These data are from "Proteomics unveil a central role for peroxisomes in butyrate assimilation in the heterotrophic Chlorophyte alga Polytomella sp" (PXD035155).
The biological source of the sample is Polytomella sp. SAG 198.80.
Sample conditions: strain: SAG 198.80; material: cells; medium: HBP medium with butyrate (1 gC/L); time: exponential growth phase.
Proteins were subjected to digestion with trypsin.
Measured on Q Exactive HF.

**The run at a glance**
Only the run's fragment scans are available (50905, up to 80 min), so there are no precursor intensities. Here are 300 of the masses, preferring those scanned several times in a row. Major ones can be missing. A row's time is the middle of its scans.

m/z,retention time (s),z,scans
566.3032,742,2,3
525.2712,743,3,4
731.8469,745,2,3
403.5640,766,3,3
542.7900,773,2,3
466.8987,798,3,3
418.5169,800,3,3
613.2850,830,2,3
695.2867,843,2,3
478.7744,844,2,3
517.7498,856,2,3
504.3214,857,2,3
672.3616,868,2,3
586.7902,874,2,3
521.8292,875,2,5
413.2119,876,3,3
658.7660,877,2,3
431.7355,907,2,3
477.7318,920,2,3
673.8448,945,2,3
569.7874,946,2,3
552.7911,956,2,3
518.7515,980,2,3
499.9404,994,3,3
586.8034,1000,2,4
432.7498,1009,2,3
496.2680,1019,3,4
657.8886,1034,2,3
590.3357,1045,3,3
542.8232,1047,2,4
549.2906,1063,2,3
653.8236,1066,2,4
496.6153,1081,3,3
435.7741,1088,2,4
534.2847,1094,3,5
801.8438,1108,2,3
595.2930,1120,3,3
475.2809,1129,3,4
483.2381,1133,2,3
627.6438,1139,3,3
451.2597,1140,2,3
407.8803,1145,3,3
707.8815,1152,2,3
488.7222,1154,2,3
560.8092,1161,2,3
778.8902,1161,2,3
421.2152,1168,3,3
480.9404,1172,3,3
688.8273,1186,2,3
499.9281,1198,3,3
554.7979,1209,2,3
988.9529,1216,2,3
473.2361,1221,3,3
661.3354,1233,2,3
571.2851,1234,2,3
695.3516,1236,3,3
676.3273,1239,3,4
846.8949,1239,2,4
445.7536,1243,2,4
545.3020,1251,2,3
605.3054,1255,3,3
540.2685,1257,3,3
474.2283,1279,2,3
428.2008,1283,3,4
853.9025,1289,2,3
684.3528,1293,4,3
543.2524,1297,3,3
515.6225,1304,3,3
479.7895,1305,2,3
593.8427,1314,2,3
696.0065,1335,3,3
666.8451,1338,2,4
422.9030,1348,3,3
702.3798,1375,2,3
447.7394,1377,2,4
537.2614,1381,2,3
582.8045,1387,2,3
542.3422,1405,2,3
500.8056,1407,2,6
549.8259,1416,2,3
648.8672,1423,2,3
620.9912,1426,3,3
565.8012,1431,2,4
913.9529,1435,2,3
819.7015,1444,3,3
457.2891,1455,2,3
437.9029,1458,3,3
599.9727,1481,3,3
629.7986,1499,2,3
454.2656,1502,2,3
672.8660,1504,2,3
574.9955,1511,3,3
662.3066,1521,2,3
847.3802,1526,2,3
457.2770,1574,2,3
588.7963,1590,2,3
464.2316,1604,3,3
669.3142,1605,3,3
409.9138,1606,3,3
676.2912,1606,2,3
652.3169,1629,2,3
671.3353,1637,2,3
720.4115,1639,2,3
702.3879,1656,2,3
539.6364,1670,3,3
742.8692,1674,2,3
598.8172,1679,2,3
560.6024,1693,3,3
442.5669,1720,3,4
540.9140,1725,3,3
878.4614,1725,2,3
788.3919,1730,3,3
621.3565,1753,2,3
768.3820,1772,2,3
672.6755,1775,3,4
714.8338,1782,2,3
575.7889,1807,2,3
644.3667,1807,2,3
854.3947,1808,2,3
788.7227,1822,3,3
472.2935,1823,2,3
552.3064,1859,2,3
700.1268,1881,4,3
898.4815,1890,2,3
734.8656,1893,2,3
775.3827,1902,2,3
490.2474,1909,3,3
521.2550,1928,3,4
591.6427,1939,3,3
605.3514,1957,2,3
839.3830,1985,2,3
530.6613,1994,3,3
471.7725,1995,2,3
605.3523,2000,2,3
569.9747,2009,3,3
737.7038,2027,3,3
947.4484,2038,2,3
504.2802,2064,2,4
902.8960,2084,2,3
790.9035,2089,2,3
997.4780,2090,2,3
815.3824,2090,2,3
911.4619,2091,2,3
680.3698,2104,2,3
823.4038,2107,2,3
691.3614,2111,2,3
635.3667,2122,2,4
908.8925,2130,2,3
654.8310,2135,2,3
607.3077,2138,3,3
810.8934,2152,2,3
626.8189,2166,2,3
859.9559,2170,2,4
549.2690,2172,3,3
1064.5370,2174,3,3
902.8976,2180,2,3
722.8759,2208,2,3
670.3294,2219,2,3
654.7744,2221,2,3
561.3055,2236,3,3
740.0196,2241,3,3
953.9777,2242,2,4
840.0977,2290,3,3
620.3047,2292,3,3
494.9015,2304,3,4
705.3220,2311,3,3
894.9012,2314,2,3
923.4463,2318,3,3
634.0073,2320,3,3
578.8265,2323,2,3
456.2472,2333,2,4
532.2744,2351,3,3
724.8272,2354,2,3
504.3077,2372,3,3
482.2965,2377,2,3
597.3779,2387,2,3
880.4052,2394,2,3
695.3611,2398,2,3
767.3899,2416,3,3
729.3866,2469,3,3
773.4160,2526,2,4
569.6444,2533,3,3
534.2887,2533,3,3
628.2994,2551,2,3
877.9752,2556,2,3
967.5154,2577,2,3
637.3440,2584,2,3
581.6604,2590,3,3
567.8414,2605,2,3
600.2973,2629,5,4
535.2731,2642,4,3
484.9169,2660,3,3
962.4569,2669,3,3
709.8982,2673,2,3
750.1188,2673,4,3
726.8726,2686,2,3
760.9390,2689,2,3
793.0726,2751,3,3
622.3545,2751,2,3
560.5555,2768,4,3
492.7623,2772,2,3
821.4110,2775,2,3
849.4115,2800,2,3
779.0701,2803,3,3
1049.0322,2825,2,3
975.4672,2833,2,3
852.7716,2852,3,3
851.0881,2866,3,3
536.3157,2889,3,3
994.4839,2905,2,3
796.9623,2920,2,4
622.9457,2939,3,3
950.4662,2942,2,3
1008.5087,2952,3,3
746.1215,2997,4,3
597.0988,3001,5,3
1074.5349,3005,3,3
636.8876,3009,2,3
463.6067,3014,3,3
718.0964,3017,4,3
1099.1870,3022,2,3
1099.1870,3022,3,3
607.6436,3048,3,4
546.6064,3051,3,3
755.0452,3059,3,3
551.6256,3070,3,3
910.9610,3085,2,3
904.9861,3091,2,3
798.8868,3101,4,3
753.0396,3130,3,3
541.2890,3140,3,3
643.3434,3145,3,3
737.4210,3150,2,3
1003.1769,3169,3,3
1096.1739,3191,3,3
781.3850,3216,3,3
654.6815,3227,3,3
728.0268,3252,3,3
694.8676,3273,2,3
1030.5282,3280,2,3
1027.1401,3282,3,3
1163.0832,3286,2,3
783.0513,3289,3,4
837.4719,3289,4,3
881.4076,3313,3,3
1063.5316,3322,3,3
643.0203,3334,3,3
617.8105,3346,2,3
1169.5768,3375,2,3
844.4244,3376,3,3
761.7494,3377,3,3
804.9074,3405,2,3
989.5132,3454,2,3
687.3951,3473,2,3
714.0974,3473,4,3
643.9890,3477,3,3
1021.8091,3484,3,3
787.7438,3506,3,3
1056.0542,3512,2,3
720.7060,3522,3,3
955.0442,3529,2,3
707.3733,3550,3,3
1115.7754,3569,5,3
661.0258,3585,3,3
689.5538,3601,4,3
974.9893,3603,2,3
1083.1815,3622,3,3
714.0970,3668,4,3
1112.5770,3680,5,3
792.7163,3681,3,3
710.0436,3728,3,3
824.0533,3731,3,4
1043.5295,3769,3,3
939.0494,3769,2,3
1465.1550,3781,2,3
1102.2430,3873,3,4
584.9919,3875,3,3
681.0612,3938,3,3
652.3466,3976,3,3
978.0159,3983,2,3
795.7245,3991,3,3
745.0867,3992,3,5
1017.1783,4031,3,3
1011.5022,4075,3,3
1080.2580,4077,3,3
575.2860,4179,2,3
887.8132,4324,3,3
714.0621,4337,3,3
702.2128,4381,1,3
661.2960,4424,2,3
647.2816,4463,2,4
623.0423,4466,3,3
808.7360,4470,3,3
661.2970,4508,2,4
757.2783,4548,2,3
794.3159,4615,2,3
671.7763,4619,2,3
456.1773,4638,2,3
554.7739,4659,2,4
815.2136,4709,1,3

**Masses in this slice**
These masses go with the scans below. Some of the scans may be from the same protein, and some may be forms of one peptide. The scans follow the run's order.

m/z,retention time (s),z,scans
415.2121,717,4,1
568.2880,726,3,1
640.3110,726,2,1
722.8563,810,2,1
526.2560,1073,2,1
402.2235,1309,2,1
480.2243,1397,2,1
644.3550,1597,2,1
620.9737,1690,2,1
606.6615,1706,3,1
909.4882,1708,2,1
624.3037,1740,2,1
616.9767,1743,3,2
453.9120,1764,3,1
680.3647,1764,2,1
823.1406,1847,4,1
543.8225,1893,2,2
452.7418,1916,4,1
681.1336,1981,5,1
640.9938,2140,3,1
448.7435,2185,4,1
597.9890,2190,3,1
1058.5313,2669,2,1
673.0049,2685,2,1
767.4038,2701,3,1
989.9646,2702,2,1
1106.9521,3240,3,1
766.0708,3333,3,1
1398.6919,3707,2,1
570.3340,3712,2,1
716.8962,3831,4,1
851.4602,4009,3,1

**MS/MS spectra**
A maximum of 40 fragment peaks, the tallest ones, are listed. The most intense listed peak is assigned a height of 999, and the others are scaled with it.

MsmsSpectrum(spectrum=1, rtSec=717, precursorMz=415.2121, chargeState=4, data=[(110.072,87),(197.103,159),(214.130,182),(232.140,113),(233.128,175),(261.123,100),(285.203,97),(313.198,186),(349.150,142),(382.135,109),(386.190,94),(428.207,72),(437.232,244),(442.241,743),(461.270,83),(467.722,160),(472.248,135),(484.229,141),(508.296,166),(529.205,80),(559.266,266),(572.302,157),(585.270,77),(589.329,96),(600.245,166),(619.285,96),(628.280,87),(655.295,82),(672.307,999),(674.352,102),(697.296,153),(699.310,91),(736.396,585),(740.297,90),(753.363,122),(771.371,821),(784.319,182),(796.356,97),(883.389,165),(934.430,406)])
Best hit: GRVEVDEHFQTNVK - 99%
Peak annotations: 110.072 (imm. H), 197.103 (b2-NH3), 214.130 (b2), 285.203 (a3), 313.198 (b3), 382.135 (DEH internal), 437.232 (y7++), 442.241 (b4), 461.270 (y4), 529.205 (DEHF internal), 559.266 (y9++), 572.302 (y5-NH3), 589.329 (y5), 736.396 (y6)

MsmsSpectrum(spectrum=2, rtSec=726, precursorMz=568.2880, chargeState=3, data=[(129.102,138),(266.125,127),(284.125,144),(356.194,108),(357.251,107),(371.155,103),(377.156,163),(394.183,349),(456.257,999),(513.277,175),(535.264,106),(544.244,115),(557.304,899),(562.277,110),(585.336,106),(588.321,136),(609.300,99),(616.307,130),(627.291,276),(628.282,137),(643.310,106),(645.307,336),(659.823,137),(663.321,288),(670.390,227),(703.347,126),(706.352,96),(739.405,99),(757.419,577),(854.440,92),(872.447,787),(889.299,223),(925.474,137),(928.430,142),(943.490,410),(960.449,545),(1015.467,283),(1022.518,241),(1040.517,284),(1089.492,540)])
Best hit: QHQPATPADSLTPSPR - 99%
Peak annotations: 266.125 (b2), 284.125 (PAD internal), 371.155 (PADS internal), 377.156 (b3-NH3), 394.183 (b3), 456.257 (y4), 557.304 (y5), 562.277 (b5), 645.307 (b6-H2O), 663.321 (b6), 670.390 (y6), 739.405 (y7-H2O), 757.419 (y7), 854.440 (y8-H2O), 872.447 (y8), 925.474 (y9-H2O), 928.430 (b9-H2O), 943.490 (y9), 1015.467 (b10-H2O), 1022.518 (y10-H2O)

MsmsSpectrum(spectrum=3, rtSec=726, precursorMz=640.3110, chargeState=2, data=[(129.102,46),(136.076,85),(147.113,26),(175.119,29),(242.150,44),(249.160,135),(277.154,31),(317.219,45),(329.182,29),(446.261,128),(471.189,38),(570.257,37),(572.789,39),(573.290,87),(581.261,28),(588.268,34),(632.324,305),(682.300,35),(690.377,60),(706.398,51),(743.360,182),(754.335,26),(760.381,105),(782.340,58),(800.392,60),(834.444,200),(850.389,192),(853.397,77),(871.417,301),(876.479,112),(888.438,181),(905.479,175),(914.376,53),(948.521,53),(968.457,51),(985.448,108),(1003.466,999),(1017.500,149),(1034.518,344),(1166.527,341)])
Best hit: IYDQQGEEGLK - 99%
Peak annotations: 129.102 (y1-H2O), 136.076 (imm. Y), 147.113 (y1), 249.160 (a2), 277.154 (b2), 317.219 (y3), 446.261 (y4), 632.324 (y6), 743.360 (y7-NH3), 760.381 (y7), 871.417 (y8-NH3), 888.438 (y8), 985.448 (y9-H2O), 1003.466 (y9), 1166.527 (y10)

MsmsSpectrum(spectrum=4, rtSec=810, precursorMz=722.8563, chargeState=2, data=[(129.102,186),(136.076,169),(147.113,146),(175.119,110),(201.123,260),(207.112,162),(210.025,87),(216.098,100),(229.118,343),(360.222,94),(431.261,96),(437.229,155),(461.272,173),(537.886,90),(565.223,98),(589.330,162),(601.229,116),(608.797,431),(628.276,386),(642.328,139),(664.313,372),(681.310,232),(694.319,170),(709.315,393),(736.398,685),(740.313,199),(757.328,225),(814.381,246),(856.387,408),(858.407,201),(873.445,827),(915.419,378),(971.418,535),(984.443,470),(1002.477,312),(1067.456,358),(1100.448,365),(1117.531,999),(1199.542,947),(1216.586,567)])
Against scan 1, this peptide measures about 213.12 Da lighter. Shared peaks include scan 1's y4, y5, y6 and y7++. Moved by the same mass: that scan's b4 to 229.118 (b2 here).
Best hit: VEVDEHFQTNVK - 99%
Peak annotations: 129.102 (y1-H2O), 147.113 (y1), 201.123 (a2), 216.098 (TN internal), 229.118 (b2), 360.222 (y3), 437.229 (y7++), 461.272 (y4), 589.330 (y5), 608.797 (y10++), 664.313 (y11-H2O++), 709.315 (b6), 736.398 (y6), 856.387 (b7), 873.445 (y7), 984.443 (b8), 1117.531 (y9), 1199.542 (b10), 1216.586 (y10)

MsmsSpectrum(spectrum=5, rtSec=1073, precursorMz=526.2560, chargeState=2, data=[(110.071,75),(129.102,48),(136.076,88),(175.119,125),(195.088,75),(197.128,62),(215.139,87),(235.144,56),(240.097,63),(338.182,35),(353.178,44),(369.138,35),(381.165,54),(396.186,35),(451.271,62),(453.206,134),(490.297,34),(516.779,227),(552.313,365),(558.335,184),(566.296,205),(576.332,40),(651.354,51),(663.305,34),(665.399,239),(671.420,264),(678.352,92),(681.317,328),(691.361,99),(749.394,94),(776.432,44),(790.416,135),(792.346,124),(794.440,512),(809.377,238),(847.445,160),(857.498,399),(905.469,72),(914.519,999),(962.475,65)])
Best hit: ELQDLYDR - 99%
Peak annotations: 136.076 (imm. Y), 175.119 (y1), 215.139 (a2), 353.178 (b3-H2O), 396.186 (y6-H2O++), 453.206 (y3), 566.296 (y4), 663.305 (y5-H2O), 681.317 (y5), 792.346 (y6-NH3), 809.377 (y6)
Looks chimeric with: HGWIAVVNR (2+), giving 195.088 (b2), 381.165 (b3), 558.335 (y5), 671.420 (y6), 857.498 (y7), 914.519 (y8)

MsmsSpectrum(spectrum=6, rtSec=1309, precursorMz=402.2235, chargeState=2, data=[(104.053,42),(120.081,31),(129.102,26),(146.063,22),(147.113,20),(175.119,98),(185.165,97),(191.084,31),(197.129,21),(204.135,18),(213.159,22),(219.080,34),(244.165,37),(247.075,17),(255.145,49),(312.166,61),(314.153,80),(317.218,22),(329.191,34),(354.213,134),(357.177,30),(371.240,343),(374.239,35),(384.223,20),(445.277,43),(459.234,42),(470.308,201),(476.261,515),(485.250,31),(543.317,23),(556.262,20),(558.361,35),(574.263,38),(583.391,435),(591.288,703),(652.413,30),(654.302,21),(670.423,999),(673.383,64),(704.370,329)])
Best hit: VLDFGPR - 99%
Peak annotations: 120.081 (imm. F), 175.119 (y1), 185.165 (a2), 213.159 (b2), 255.145 (y2-NH3), 312.166 (y3-NH3), 329.191 (y3), 459.234 (y4-NH3), 476.261 (y4), 574.263 (y5-NH3), 591.288 (y5), 704.370 (y6)
Looks chimeric with: MSLVPVR (2+), giving 219.080 (b2), 371.240 (y3), 470.308 (y4), 583.391 (y5), 670.423 (y6)

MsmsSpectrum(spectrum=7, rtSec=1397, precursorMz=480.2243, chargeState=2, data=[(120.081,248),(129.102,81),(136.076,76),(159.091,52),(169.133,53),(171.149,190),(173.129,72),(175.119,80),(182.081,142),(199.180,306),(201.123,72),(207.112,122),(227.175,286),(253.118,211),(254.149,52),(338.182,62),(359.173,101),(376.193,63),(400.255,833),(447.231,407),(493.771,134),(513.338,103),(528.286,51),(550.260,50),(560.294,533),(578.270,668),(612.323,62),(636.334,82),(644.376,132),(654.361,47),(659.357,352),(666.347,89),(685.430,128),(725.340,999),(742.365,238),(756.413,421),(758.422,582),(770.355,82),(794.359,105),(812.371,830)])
Best hit: FSFMANSR - 99%
Peak annotations: 120.081 (imm. F), 175.119 (y1), 207.112 (a2), 376.193 (y3), 447.231 (y4), 578.270 (y5), 725.340 (y6), 794.359 (y7-H2O), 812.371 (y7)

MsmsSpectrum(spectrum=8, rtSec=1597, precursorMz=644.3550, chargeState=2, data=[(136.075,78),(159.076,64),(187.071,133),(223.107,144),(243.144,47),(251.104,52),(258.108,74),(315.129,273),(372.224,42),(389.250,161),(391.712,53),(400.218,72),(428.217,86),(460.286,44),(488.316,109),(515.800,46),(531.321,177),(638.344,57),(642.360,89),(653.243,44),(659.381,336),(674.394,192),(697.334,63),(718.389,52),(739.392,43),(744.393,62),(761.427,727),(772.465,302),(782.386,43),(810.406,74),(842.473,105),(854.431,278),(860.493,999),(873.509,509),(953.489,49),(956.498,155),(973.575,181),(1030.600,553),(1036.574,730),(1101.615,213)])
Best hit: DAAGILSVLSWR - 90%
Peak annotations: 159.076 (a2), 187.071 (b2), 258.108 (b3), 315.129 (b4), 400.218 (a5), 428.217 (b5), 515.800 (y9++), 860.493 (y7), 973.575 (y8), 1030.600 (y9)
Looks chimeric with: SYYTLQAATLR (2+), giving 251.104 (b2), 389.250 (y3), 460.286 (y4), 531.321 (y5), 659.381 (y6), 772.465 (y7), 873.509 (y8), 1036.574 (y9)

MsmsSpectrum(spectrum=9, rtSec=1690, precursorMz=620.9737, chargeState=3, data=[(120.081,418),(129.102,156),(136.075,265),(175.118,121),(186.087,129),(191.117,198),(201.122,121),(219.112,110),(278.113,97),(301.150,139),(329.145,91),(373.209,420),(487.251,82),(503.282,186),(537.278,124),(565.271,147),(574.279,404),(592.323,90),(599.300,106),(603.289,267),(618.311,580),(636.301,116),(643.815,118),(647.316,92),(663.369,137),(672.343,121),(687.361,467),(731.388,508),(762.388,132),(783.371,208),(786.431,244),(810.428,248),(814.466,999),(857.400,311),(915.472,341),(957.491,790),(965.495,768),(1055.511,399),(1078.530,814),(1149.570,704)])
Best hit: FAEINHAYEVLSNPEK - 99%
Peak annotations: 120.081 (imm. F), 129.102 (y1-H2O), 136.075 (imm. Y), 191.117 (a2), 201.122 (LS internal), 219.112 (b2), 373.209 (y3), 487.251 (y4), 574.279 (y5), 643.815 (y11++), 687.361 (y6), 783.371 (b7), 786.431 (y7), 915.472 (y8), 1078.530 (y9), 1149.570 (y10)

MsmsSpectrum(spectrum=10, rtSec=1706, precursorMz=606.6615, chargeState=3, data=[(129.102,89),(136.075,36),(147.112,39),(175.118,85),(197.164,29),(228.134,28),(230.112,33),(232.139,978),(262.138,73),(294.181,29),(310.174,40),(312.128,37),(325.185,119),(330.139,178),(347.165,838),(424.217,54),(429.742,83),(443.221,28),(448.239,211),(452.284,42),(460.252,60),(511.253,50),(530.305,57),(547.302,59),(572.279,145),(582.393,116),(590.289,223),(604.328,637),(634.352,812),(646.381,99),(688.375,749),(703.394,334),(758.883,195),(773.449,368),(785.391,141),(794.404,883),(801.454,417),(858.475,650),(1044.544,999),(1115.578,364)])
Best hit: RPYLTGLGADAVGVSVDK - 99%
Peak annotations: 129.102 (y1-H2O), 136.075 (imm. Y), 147.112 (y1), 228.134 (GLG internal), 262.138 (y2), 429.742 (b8++), 448.239 (y4), 530.305 (b4), 547.302 (y5), 604.328 (y6), 688.375 (b6), 703.394 (y7), 801.454 (b7), 858.475 (b8), 1044.544 (b10), 1115.578 (b11)

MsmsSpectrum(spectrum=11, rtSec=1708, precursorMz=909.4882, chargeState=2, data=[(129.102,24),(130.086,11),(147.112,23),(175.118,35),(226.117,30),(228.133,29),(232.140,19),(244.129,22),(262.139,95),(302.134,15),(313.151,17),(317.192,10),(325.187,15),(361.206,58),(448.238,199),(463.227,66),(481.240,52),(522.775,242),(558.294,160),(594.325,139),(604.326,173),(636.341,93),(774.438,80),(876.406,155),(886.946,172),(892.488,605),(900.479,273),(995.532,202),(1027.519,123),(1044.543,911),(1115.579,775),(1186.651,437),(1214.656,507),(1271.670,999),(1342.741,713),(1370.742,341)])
The same neutral mass as scan 10, in a different charge state and at about the same time. Shared peaks include scan 10's b10, b11, y1, y2, y4 and y6.
Best hit: RPYLTGLGADAVGVSVDK - 99%
Peak annotations: 129.102 (y1-H2O), 130.086 (y1-NH3), 147.112 (y1), 228.133 (GLG internal), 244.129 (y2-H2O), 262.139 (y2), 302.134 (SVD internal), 361.206 (y3), 448.238 (y4), 522.775 (b10++), 558.294 (b11++), 604.326 (y6), 636.341 (b13++), 774.438 (y8), 900.479 (precursor-H2O++), 1027.519 (b10-NH3), 1044.543 (b10), 1115.579 (b11), 1186.651 (a12), 1214.656 (b12), 1271.670 (b13), 1342.741 (a14), 1370.742 (b14)

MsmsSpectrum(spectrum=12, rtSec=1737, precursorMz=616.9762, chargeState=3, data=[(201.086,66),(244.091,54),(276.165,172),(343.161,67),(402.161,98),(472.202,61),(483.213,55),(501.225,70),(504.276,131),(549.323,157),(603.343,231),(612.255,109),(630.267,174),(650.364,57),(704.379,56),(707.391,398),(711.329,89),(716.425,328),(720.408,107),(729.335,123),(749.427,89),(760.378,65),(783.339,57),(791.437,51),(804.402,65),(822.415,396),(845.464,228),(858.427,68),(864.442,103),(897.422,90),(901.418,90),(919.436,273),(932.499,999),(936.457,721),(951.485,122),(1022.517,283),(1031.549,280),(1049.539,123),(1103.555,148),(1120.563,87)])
Best hit: SANEVEVALNDGTSTTLK - 99%
Peak annotations: 244.091 (NE internal), 343.161 (NEV internal), 402.161 (b4), 472.202 (NEVE internal), 483.213 (b5-H2O), 501.225 (b5), 549.323 (y5), 612.255 (b6-H2O), 630.267 (b6), 650.364 (y6), 707.391 (y7), 711.329 (b7-H2O), 729.335 (b7), 783.339 (b8-NH3), 804.402 (y8-H2O), 822.415 (y8), 919.436 (y9-NH3), 936.457 (y9), 1049.539 (y10), 1103.555 (y11-NH3), 1120.563 (y11)

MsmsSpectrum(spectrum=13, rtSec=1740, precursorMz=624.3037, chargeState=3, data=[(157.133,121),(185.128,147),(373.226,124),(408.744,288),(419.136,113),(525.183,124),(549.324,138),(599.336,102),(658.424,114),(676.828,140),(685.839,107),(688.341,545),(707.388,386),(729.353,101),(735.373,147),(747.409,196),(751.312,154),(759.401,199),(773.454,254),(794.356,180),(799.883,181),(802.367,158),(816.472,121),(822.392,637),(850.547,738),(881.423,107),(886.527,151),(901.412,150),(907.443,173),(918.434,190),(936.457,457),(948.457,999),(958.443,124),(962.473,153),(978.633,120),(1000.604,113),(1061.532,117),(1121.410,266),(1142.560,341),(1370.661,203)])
Best hit: SANEVEVALNDGTSTTLK plus a sodium ion in place of a proton (+21.982 Da), site not determined - 40%
Peak annotations: 549.324 (y5), 676.828 (y13-H2O++), 685.839 (y13++), 707.388 (y7), 735.373 (y14++), 799.883 (y15++), 958.443 (y9), 1142.560 (y11), 1370.661 (y13)

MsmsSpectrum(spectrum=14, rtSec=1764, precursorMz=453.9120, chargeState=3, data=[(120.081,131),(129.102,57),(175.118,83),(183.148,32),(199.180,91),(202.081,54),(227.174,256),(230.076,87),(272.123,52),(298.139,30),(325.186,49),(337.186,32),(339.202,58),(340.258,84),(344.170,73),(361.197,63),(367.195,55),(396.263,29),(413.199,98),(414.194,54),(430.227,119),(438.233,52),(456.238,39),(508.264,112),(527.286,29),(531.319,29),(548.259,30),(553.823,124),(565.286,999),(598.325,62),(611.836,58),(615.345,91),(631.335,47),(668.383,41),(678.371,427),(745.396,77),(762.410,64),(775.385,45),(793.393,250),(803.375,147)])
Best hit: EAAIAAAFGKPINS - 90%
Peak annotations: 120.081 (imm. F), 202.081 (y2-H2O), 272.123 (b3), 325.186 (PIN internal), 367.195 (b4-H2O), 413.199 (y4-NH3), 430.227 (y4), 438.233 (b5-H2O), 456.238 (b5), 527.286 (b6), 598.325 (b7), 615.345 (y6), 745.396 (b8), 762.410 (y7)
Looks chimeric with: NDIGFWR (2+), giving 175.118 (y1), 230.076 (b2), 361.197 (y2), 508.264 (y3), 565.286 (y4), 678.371 (y5), 793.393 (y6)

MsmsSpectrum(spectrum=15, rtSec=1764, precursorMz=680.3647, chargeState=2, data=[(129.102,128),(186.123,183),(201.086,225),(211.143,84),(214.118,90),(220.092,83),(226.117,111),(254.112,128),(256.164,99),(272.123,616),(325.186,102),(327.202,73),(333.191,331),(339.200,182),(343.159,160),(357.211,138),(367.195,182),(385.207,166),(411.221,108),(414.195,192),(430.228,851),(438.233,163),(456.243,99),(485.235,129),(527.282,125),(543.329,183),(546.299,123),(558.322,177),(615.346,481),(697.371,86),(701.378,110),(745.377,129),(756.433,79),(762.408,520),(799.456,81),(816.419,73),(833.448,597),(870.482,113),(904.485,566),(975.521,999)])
The same neutral mass as scan 14, at another charge and at about the same time. The peaks in common include scan 14's b3, b5, b6, y4, y6 and y7.
Best hit: EAAIAAAFGKPINS - 99%
Peak annotations: 186.123 (GK internal), 201.086 (b2), 211.143 (PI internal), 214.118 (AAA internal), 220.092 (y2), 254.112 (b3-H2O), 256.164 (AAI internal), 272.123 (b3), 325.186 (PIN internal), 327.202 (AAIA internal), 333.191 (FGK internal), 357.211 (a4), 367.195 (b4-H2O), 385.207 (b4), 430.228 (y4), 438.233 (b5-H2O), 456.243 (b5), 527.282 (b6), 558.322 (y5), 615.346 (y6), 745.377 (b8), 762.408 (y7), 816.419 (y8-NH3), 833.448 (y8), 904.485 (y9), 975.521 (y10)

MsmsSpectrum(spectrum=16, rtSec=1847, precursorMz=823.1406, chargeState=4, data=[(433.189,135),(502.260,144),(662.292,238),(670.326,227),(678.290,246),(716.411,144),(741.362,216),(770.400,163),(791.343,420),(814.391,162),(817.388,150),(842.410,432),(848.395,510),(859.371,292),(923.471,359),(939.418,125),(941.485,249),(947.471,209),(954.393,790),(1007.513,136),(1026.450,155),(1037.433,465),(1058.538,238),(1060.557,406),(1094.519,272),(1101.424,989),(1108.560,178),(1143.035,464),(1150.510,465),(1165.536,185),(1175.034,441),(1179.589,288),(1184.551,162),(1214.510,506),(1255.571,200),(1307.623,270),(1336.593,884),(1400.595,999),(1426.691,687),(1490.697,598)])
Best hit: VGHVNYATVPSIC[+57.0215]YTHPEVAM[+15.9949]VGLSEDEAK - 90%
Peak annotations: 670.326 (b6), 678.290 (y6), 741.362 (b7), 842.410 (b8), 848.395 (y8), 923.471 (b9-H2O), 941.485 (b9), 947.471 (y9), 1026.450 (y18++), 1143.035 (y21-CH4SO++), 1165.536 (y11), 1175.034 (y21++), 1426.691 (y14-CH4SO), 1490.697 (y14)

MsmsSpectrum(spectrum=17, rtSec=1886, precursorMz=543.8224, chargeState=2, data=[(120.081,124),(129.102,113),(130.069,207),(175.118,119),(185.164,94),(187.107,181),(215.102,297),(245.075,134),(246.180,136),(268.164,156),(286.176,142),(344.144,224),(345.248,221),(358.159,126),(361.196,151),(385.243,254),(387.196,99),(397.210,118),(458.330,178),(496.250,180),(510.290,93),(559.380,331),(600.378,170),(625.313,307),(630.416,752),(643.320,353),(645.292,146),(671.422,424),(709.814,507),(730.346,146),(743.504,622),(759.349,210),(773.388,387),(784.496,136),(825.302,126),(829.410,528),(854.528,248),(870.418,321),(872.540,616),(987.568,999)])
Best hit: VDELATLVVK - 99%
Peak annotations: 129.102 (y1-H2O), 187.107 (a2), 215.102 (b2), 245.075 (DE internal), 246.180 (y2), 268.164 (LAT-H2O internal), 286.176 (LAT internal), 344.144 (b3), 345.248 (y3), 358.159 (DEL internal), 385.243 (ATLV internal), 458.330 (y4), 559.380 (y5), 630.416 (y6), 743.504 (y7), 854.528 (y8-H2O), 872.540 (y8), 987.568 (y9)

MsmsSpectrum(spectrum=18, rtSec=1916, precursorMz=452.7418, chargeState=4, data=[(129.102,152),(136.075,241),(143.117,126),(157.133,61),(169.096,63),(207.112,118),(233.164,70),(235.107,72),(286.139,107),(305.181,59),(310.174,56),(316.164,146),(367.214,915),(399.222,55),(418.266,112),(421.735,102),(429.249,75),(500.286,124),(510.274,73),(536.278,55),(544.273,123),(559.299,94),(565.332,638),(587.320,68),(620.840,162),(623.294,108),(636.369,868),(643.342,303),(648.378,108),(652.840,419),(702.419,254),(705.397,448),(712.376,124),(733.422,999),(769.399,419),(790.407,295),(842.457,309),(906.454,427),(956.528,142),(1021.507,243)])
Best hit: GVYAIGDIIHGPM[+15.9949]LAHK - 90%
Peak annotations: 129.102 (a2), 136.075 (imm. Y), 510.274 (y9++), 620.840 (y12-CH4SO++), 648.378 (y6-CH4SO), 652.840 (y12++), 705.397 (y7-CH4SO), 712.376 (y6), 769.399 (y7), 842.457 (y8-CH4SO), 906.454 (y8)

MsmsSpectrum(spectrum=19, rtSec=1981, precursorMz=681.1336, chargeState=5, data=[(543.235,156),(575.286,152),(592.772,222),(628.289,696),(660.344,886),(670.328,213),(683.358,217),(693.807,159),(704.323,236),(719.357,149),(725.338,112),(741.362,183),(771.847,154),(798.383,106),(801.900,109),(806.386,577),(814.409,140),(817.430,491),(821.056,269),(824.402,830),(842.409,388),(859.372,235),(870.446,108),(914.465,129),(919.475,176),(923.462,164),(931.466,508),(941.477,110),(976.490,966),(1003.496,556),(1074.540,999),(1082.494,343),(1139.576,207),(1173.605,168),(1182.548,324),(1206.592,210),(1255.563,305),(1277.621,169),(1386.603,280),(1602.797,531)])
Relative to scan 16, this peptide measures about 112.10 Da heavier. Recurring here: that scan's b6, b7, b8 and b9. Moved by the same mass, divided by the ion's charge: that scan's y11 to 1277.621 (y12 here), y14 to 1602.797 (y15 here), y18++ to 1082.494 (y19++ here).
Best hit: VGHVNYATVPSIC[+57.0215]YTHPEVAMVGLSEDEAKK - 90%
Peak annotations: 670.328 (b6), 719.357 (y6), 741.362 (b7), 801.900 (y15++), 806.386 (y7), 814.409 (a8), 821.056 (y22+++), 824.402 (b8-H2O), 842.409 (b8), 870.446 (y16++), 919.475 (y8), 923.462 (b9-H2O), 941.477 (b9), 976.490 (y9), 1082.494 (y19++), 1182.548 (y21++), 1206.592 (y11), 1277.621 (y12), 1602.797 (y15)

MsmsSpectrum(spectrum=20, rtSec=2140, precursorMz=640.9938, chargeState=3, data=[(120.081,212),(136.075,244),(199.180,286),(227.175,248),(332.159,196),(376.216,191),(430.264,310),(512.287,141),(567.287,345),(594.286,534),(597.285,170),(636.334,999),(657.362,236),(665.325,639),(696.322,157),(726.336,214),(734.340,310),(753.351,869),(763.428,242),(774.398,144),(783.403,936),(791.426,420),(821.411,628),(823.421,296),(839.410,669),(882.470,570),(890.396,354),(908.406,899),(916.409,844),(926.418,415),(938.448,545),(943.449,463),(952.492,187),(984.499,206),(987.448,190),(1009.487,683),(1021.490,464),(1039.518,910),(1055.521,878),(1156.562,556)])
Best hit: HILDDASSSIVFPYAASK - 90%
Peak annotations: 120.081 (imm. F), 136.075 (imm. Y), 199.180 (IL-CO internal), 227.175 (IL internal), 332.159 (PYA internal), 376.216 (y4), 594.286 (b5), 636.334 (y6), 665.325 (b6), 734.340 (b7-H2O), 783.403 (y7), 882.470 (y8), 908.406 (b9-H2O), 926.418 (b9), 1021.490 (b10-H2O)

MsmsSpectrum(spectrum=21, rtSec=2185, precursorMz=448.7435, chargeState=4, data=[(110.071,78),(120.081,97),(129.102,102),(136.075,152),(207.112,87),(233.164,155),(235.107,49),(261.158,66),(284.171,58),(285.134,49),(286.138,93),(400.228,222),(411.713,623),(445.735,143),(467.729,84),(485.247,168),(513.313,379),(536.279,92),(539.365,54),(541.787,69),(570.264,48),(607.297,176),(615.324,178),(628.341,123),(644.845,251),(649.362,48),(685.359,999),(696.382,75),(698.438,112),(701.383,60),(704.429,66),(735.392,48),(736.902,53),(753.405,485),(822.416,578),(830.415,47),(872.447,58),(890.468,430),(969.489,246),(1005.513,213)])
Compared with scan 18, this peptide measures about 15.99 Da lighter. Shifted by that mass, divided by the ion's charge: scan 18's y6 to 696.382, y7 to 753.405, y8 to 890.468, y12++ to 644.845.
Best hit: GVYAIGDIIHGPMLAHK - 90%
Peak annotations: 110.071 (imm. H), 129.102 (a2), 136.075 (imm. Y), 284.171 (y2), 286.138 (IGD internal), 445.735 (y8++), 644.845 (y12++), 696.382 (y6), 701.383 (y13++), 736.902 (y14++), 753.405 (y7), 890.468 (y8)

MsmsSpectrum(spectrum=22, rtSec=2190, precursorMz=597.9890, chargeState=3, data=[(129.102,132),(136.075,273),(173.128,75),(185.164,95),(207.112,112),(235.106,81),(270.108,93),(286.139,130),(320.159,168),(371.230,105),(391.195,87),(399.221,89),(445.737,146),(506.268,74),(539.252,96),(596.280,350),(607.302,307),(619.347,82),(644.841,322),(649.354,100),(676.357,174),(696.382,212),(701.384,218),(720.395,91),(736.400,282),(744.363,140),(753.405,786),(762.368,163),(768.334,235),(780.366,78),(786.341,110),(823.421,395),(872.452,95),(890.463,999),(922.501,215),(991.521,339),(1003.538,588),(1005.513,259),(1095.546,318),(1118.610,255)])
The same neutral mass as scan 21, in a different charge state and at about the same time. Shared peaks include that scan's y6, y7, y8, y8++, y12++ and y13++.
Best hit: GVYAIGDIIHGPMLAHK - 99%
Peak annotations: 129.102 (a2), 136.075 (imm. Y), 207.112 (YA-CO internal), 235.106 (YA internal), 286.139 (IGD internal), 320.159 (b3), 391.195 (b4), 399.221 (IGDI internal), 445.737 (y8++), 644.841 (y12++), 696.382 (y6), 701.384 (y13++), 753.405 (y7), 823.421 (b16++), 890.463 (y8), 1003.538 (y9)

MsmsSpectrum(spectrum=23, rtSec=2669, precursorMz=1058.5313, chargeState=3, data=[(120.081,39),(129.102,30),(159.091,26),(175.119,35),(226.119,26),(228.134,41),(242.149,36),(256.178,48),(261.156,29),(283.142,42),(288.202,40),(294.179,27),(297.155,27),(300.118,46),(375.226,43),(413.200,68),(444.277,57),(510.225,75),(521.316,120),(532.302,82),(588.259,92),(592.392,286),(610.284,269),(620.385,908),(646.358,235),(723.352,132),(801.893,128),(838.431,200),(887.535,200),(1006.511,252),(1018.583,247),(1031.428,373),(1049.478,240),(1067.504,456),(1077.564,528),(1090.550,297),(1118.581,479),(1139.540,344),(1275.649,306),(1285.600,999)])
Best hit: unidentified

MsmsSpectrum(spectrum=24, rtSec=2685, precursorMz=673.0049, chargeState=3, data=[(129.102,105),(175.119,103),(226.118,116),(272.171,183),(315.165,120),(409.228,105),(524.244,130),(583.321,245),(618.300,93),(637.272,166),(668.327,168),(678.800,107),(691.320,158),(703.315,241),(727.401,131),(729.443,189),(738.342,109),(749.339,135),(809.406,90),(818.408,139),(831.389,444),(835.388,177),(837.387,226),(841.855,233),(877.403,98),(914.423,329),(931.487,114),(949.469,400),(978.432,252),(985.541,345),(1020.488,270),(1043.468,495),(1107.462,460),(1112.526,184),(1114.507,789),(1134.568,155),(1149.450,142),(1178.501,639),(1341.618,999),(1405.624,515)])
Best hit: GSVAVVVGGIAEM[+15.9949]YMQHPR - 99%
Peak annotations: 175.119 (y1), 226.118 (b3-H2O), 272.171 (y2), 315.165 (b4), 409.228 (y3), 668.327 (y5), 703.315 (y12++), 831.389 (y6), 914.423 (y7-CH4SO), 978.432 (y7), 1043.468 (y8-CH4SO), 1107.462 (y8), 1114.507 (y9-CH4SO), 1178.501 (y9), 1405.624 (y12)

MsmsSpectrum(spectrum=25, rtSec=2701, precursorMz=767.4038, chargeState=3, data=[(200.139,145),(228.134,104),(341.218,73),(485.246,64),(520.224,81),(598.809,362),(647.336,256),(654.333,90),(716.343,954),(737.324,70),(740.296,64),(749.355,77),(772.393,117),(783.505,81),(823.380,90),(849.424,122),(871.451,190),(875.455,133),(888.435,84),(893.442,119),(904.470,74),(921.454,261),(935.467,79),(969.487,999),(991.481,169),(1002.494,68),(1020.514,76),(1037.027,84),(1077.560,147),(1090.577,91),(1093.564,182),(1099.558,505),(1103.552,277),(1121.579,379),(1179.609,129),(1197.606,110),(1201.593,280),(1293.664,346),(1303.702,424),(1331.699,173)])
Best hit: NILLATGSEVTPLPGVPVDEEK with a sodium ion in place of a proton (+21.982 Da) (unlocalised) - 40%
Peak annotations: 200.139 (a2), 228.134 (b2), 341.218 (b3), 485.246 (y9++), 520.224 (y4), 716.343 (y6), 888.435 (y17++), 921.454 (b9), 969.487 (y9), 1020.514 (b10), 1037.027 (y20++), 1093.564 (y21++), 1103.552 (b11-H2O), 1121.579 (b11), 1179.609 (y11), 1201.593 (b12-NH3), 1331.699 (b13)

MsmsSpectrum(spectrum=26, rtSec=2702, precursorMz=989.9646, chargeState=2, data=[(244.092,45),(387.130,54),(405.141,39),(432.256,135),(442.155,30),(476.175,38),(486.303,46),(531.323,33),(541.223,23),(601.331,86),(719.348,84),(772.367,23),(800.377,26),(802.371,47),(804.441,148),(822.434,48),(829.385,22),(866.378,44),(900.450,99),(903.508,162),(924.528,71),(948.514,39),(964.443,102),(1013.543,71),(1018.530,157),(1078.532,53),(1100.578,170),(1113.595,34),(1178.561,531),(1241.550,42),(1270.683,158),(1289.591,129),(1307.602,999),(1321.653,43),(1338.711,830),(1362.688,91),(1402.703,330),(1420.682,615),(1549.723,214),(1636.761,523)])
Best hit: GGEVSEIEC[+57.0215]DVC[+57.0215]LVSIGR - 99%
Peak annotations: 244.092 (b3), 432.256 (y4), 531.323 (y5), 541.223 (b6-H2O), 804.441 (y7), 903.508 (y8), 1018.530 (y9), 1178.561 (y10), 1289.591 (y11-H2O), 1307.602 (y11), 1420.682 (y12), 1549.723 (y13), 1636.761 (y14)

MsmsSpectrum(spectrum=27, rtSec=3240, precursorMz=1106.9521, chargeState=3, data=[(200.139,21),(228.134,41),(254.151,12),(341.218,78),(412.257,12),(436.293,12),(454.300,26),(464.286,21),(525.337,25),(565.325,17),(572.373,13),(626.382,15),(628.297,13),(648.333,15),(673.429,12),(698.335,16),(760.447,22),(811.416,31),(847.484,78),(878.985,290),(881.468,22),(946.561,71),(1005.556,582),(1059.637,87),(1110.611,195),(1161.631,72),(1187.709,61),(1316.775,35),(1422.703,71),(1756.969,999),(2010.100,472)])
Best hit: NILLATGSEVTPLPGVPVDEEKIVSSTGALALK - 90%
Peak annotations: 200.139 (a2), 228.134 (b2), 254.151 (PGV internal), 341.218 (b3), 436.293 (b4-H2O), 454.300 (b4), 464.286 (PLPGV internal), 525.337 (b5), 572.373 (y6), 626.382 (b6), 673.429 (y7), 698.335 (PVDEEK internal), 760.447 (y8), 847.484 (y9), 878.985 (y17++), 881.468 (b9-H2O), 946.561 (y10), 1005.556 (y20++), 1059.637 (y11), 1110.611 (y22++), 1316.775 (y13), 1756.969 (y17), 2010.100 (y20)

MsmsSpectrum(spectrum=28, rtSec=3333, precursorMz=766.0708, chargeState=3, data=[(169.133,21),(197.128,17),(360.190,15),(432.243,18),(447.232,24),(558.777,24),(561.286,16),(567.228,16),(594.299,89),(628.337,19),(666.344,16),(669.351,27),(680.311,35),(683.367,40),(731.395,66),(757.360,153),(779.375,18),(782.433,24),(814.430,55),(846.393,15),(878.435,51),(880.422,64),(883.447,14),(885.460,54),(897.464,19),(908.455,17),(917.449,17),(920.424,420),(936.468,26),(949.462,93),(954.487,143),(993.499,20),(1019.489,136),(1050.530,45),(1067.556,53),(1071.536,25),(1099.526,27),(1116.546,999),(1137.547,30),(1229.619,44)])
Best hit: IALEQQVDGIIPVYYFGQSR - 99%
Peak annotations: 169.133 (PV-CO internal), 197.128 (PV internal), 360.190 (PVY internal), 447.232 (y4), 558.777 (y9++), 594.299 (y5), 666.344 (b6-NH3), 683.367 (b6), 757.360 (y6), 782.433 (b7), 897.464 (b8), 920.424 (y7), 936.468 (b9-H2O), 954.487 (b9), 1019.489 (y8), 1050.530 (b10-NH3), 1067.556 (b10), 1099.526 (y9-NH3), 1116.546 (y9), 1229.619 (y10)

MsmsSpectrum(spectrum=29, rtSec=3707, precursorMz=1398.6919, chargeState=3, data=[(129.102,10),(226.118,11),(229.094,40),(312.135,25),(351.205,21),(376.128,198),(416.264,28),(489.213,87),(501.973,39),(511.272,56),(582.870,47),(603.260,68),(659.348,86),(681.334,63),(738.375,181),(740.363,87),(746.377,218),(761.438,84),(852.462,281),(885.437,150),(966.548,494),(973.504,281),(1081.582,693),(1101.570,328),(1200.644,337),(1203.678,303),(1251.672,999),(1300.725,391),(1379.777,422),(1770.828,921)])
Best hit: unassigned

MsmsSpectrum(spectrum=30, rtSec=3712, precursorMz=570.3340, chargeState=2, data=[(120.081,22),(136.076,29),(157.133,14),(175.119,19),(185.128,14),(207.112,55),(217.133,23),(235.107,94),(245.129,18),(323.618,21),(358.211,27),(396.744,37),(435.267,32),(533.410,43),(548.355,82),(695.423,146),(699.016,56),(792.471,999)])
Best hit: YALPFLLFR - 99%
Peak annotations: 120.081 (imm. F), 136.076 (imm. Y), 157.133 (AL-CO internal), 175.119 (y1), 185.128 (AL internal), 207.112 (a2), 217.133 (PF-CO internal), 235.107 (b2), 245.129 (PF internal), 358.211 (LPF internal), 396.744 (y6++), 435.267 (y3), 548.355 (y4), 695.423 (y5), 792.471 (y6)

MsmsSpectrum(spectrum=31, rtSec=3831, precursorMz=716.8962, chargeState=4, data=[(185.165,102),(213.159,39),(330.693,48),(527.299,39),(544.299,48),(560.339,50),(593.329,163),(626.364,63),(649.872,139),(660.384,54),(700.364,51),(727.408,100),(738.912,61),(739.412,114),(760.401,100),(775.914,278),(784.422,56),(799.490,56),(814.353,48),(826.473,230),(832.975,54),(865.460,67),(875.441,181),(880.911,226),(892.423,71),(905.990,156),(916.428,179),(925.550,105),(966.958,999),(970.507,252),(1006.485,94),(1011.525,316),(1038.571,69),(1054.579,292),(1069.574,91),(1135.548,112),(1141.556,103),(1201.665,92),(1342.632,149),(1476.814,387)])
Best hit: RLGAEVTVVEFLDHIVPTLDSEIRR - 90%
Peak annotations: 185.165 (IV-CO internal), 213.159 (IV internal), 330.693 (y5++), 527.299 (b5), 593.329 (y10++), 626.364 (b6), 649.872 (y11++), 660.384 (y5), 727.408 (b7), 775.914 (y13++), 826.473 (b8), 905.990 (y15++), 925.550 (b9), 970.507 (y16++), 1011.525 (y17-NH3++), 1054.579 (b10), 1069.574 (y18++), 1201.665 (b11)

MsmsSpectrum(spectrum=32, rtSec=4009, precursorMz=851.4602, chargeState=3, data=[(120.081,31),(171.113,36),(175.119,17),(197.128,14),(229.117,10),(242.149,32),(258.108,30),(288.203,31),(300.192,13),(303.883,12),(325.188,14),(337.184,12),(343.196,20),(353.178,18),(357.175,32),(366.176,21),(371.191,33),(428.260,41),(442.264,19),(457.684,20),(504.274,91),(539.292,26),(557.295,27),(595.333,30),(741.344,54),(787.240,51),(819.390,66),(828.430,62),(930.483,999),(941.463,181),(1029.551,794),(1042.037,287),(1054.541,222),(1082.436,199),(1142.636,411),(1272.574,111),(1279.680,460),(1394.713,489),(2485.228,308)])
Best hit: LGAEVTVVEFLDHIVPTLDSEIR - 99%
Peak annotations: 120.081 (imm. F), 171.113 (b2), 175.119 (y1), 197.128 (VP internal), 229.117 (EV internal), 242.149 (b3), 258.108 (GAE internal), 288.203 (y2), 300.192 (VTV internal), 343.196 (a4), 353.178 (b4-H2O), 357.175 (GAEV internal), 366.176 (LDH internal), 371.191 (b4), 504.274 (y4), 930.483 (y8), 1029.551 (y9), 1042.037 (y18++), 1142.636 (y10), 1279.680 (y11), 1394.713 (y12)

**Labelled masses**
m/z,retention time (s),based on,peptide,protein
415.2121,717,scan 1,GRVEVDEHFQTNVK,Dihydrolipoyl dehydrogenase (A0A6U0UY25)
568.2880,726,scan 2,QHQPATPADSLTPSPR,J domain-containing protein (A0A7S0US37)
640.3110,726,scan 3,IYDQQGEEGLK,J domain-containing protein (A0A7S0US37)
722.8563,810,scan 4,VEVDEHFQTNVK,Dihydrolipoyl dehydrogenase (A0A6U0UY25)
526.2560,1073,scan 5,ELQDLYDR,Acyltransferase (A0A7S0YBA9)
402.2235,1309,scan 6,VLDFGPR,Acyltransferase (A0A7S0YBA9)
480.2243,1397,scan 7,FSFMANSR,Dihydrolipoyl dehydrogenase (A0A6U0UY25)
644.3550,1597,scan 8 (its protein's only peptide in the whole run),DAAGILSVLSWR,Uncharacterized protein (A0A7S0VE49) (rests on one peptide)
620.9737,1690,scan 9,FAEINHAYEVLSNPEK,J domain-containing protein (A0A7S0US37)
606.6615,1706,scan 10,RPYLTGLGADAVGVSVDK,Dihydrolipoyl dehydrogenase (A0A6U0UY25)
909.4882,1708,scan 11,RPYLTGLGADAVGVSVDK,Dihydrolipoyl dehydrogenase (A0A6U0UY25)
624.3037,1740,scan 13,"SANEVEVALNDGTSTTLK, carrying a sodium ion in place of a proton (+21.982 Da) at an undetermined site (only a guess)","Dihydrolipoyl dehydrogenase (A0A6U0UY25), if the peptide is right"
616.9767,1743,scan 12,SANEVEVALNDGTSTTLK,Dihydrolipoyl dehydrogenase (A0A6U0UY25)
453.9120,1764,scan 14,EAAIAAAFGKPINS,Dihydrolipoyl dehydrogenase (A0A6U0UY25)
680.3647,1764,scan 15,EAAIAAAFGKPINS,Dihydrolipoyl dehydrogenase (A0A6U0UY25)
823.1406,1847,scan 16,VGHVNYATVPSIC[+57.0215]YTHPEVAM[+15.9949]VGLSEDEAK,Dihydrolipoyl dehydrogenase (A0A6U0UY25)
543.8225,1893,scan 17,VDELATLVVK,Acyltransferase (A0A7S0YBA9)
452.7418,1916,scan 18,GVYAIGDIIHGPM[+15.9949]LAHK,Dihydrolipoyl dehydrogenase (A0A6U0UY25)
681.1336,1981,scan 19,VGHVNYATVPSIC[+57.0215]YTHPEVAMVGLSEDEAKK,Dihydrolipoyl dehydrogenase (A0A6U0UY25)
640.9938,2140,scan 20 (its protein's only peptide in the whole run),HILDDASSSIVFPYAASK,Protein BIG1 (A0A7S0V4Y6) (rests on one peptide)
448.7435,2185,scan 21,GVYAIGDIIHGPMLAHK,Dihydrolipoyl dehydrogenase (A0A6U0UY25)
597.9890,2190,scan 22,GVYAIGDIIHGPMLAHK,Dihydrolipoyl dehydrogenase (A0A6U0UY25)
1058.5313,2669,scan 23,unknown,-
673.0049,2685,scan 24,GSVAVVVGGIAEM[+15.9949]YMQHPR,Acyltransferase (A0A7S0YBA9)
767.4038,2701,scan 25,"NILLATGSEVTPLPGVPVDEEK plus a sodium ion in place of a proton (+21.982 Da), site not determined (only a guess)","Dihydrolipoyl dehydrogenase (A0A6U0UY25), if the peptide is right"
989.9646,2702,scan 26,GGEVSEIEC[+57.0215]DVC[+57.0215]LVSIGR,Dihydrolipoyl dehydrogenase (A0A6U0UY25)
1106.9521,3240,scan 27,NILLATGSEVTPLPGVPVDEEKIVSSTGALALK,Dihydrolipoyl dehydrogenase (A0A6U0UY25)
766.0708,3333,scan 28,IALEQQVDGIIPVYYFGQSR,Acyltransferase (A0A7S0YBA9)
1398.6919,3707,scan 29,unknown,-
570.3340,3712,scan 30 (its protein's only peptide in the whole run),YALPFLLFR,Uncharacterized protein (A0A7S0V5T2) (rests on one peptide)
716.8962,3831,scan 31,RLGAEVTVVEFLDHIVPTLDSEIRR,Dihydrolipoyl dehydrogenase (A0A6U0UY25)
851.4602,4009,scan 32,LGAEVTVVEFLDHIVPTLDSEIR,Dihydrolipoyl dehydrogenase (A0A6U0UY25)

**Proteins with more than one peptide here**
- Scans 1, 4, 7, 10, 11, 12, 14, 15, 16, 18, 19, 21, 22, 26, 27, 31 and 32: 13 peptides of Dihydrolipoyl dehydrogenase (PPAR00522_LOCUS5763, A0A6U0UY25, Polytomella parva). These scans cover residues 155-172, 175-207, 231-255, 293-328, 330-360, 376-406, 416-423 and 491-504 of its 504 residues. Scans 13 and 25 may belong here too.
- Scans 2, 3 and 9: 3 peptides of J domain-containing protein (PPAR00522_LOCUS6852, A0A7S0US37, Polytomella parva). These scans cover residues 68-83, 86-96 and 254-269 of its 372 residues.
- Scans 5, 6, 17, 24 and 28: 5 peptides of Acyltransferase (PPAR00522_LOCUS7113, A0A7S0YBA9, Polytomella parva). These scans cover residues 182-200, 215-241 and 295-312 of its 327 residues.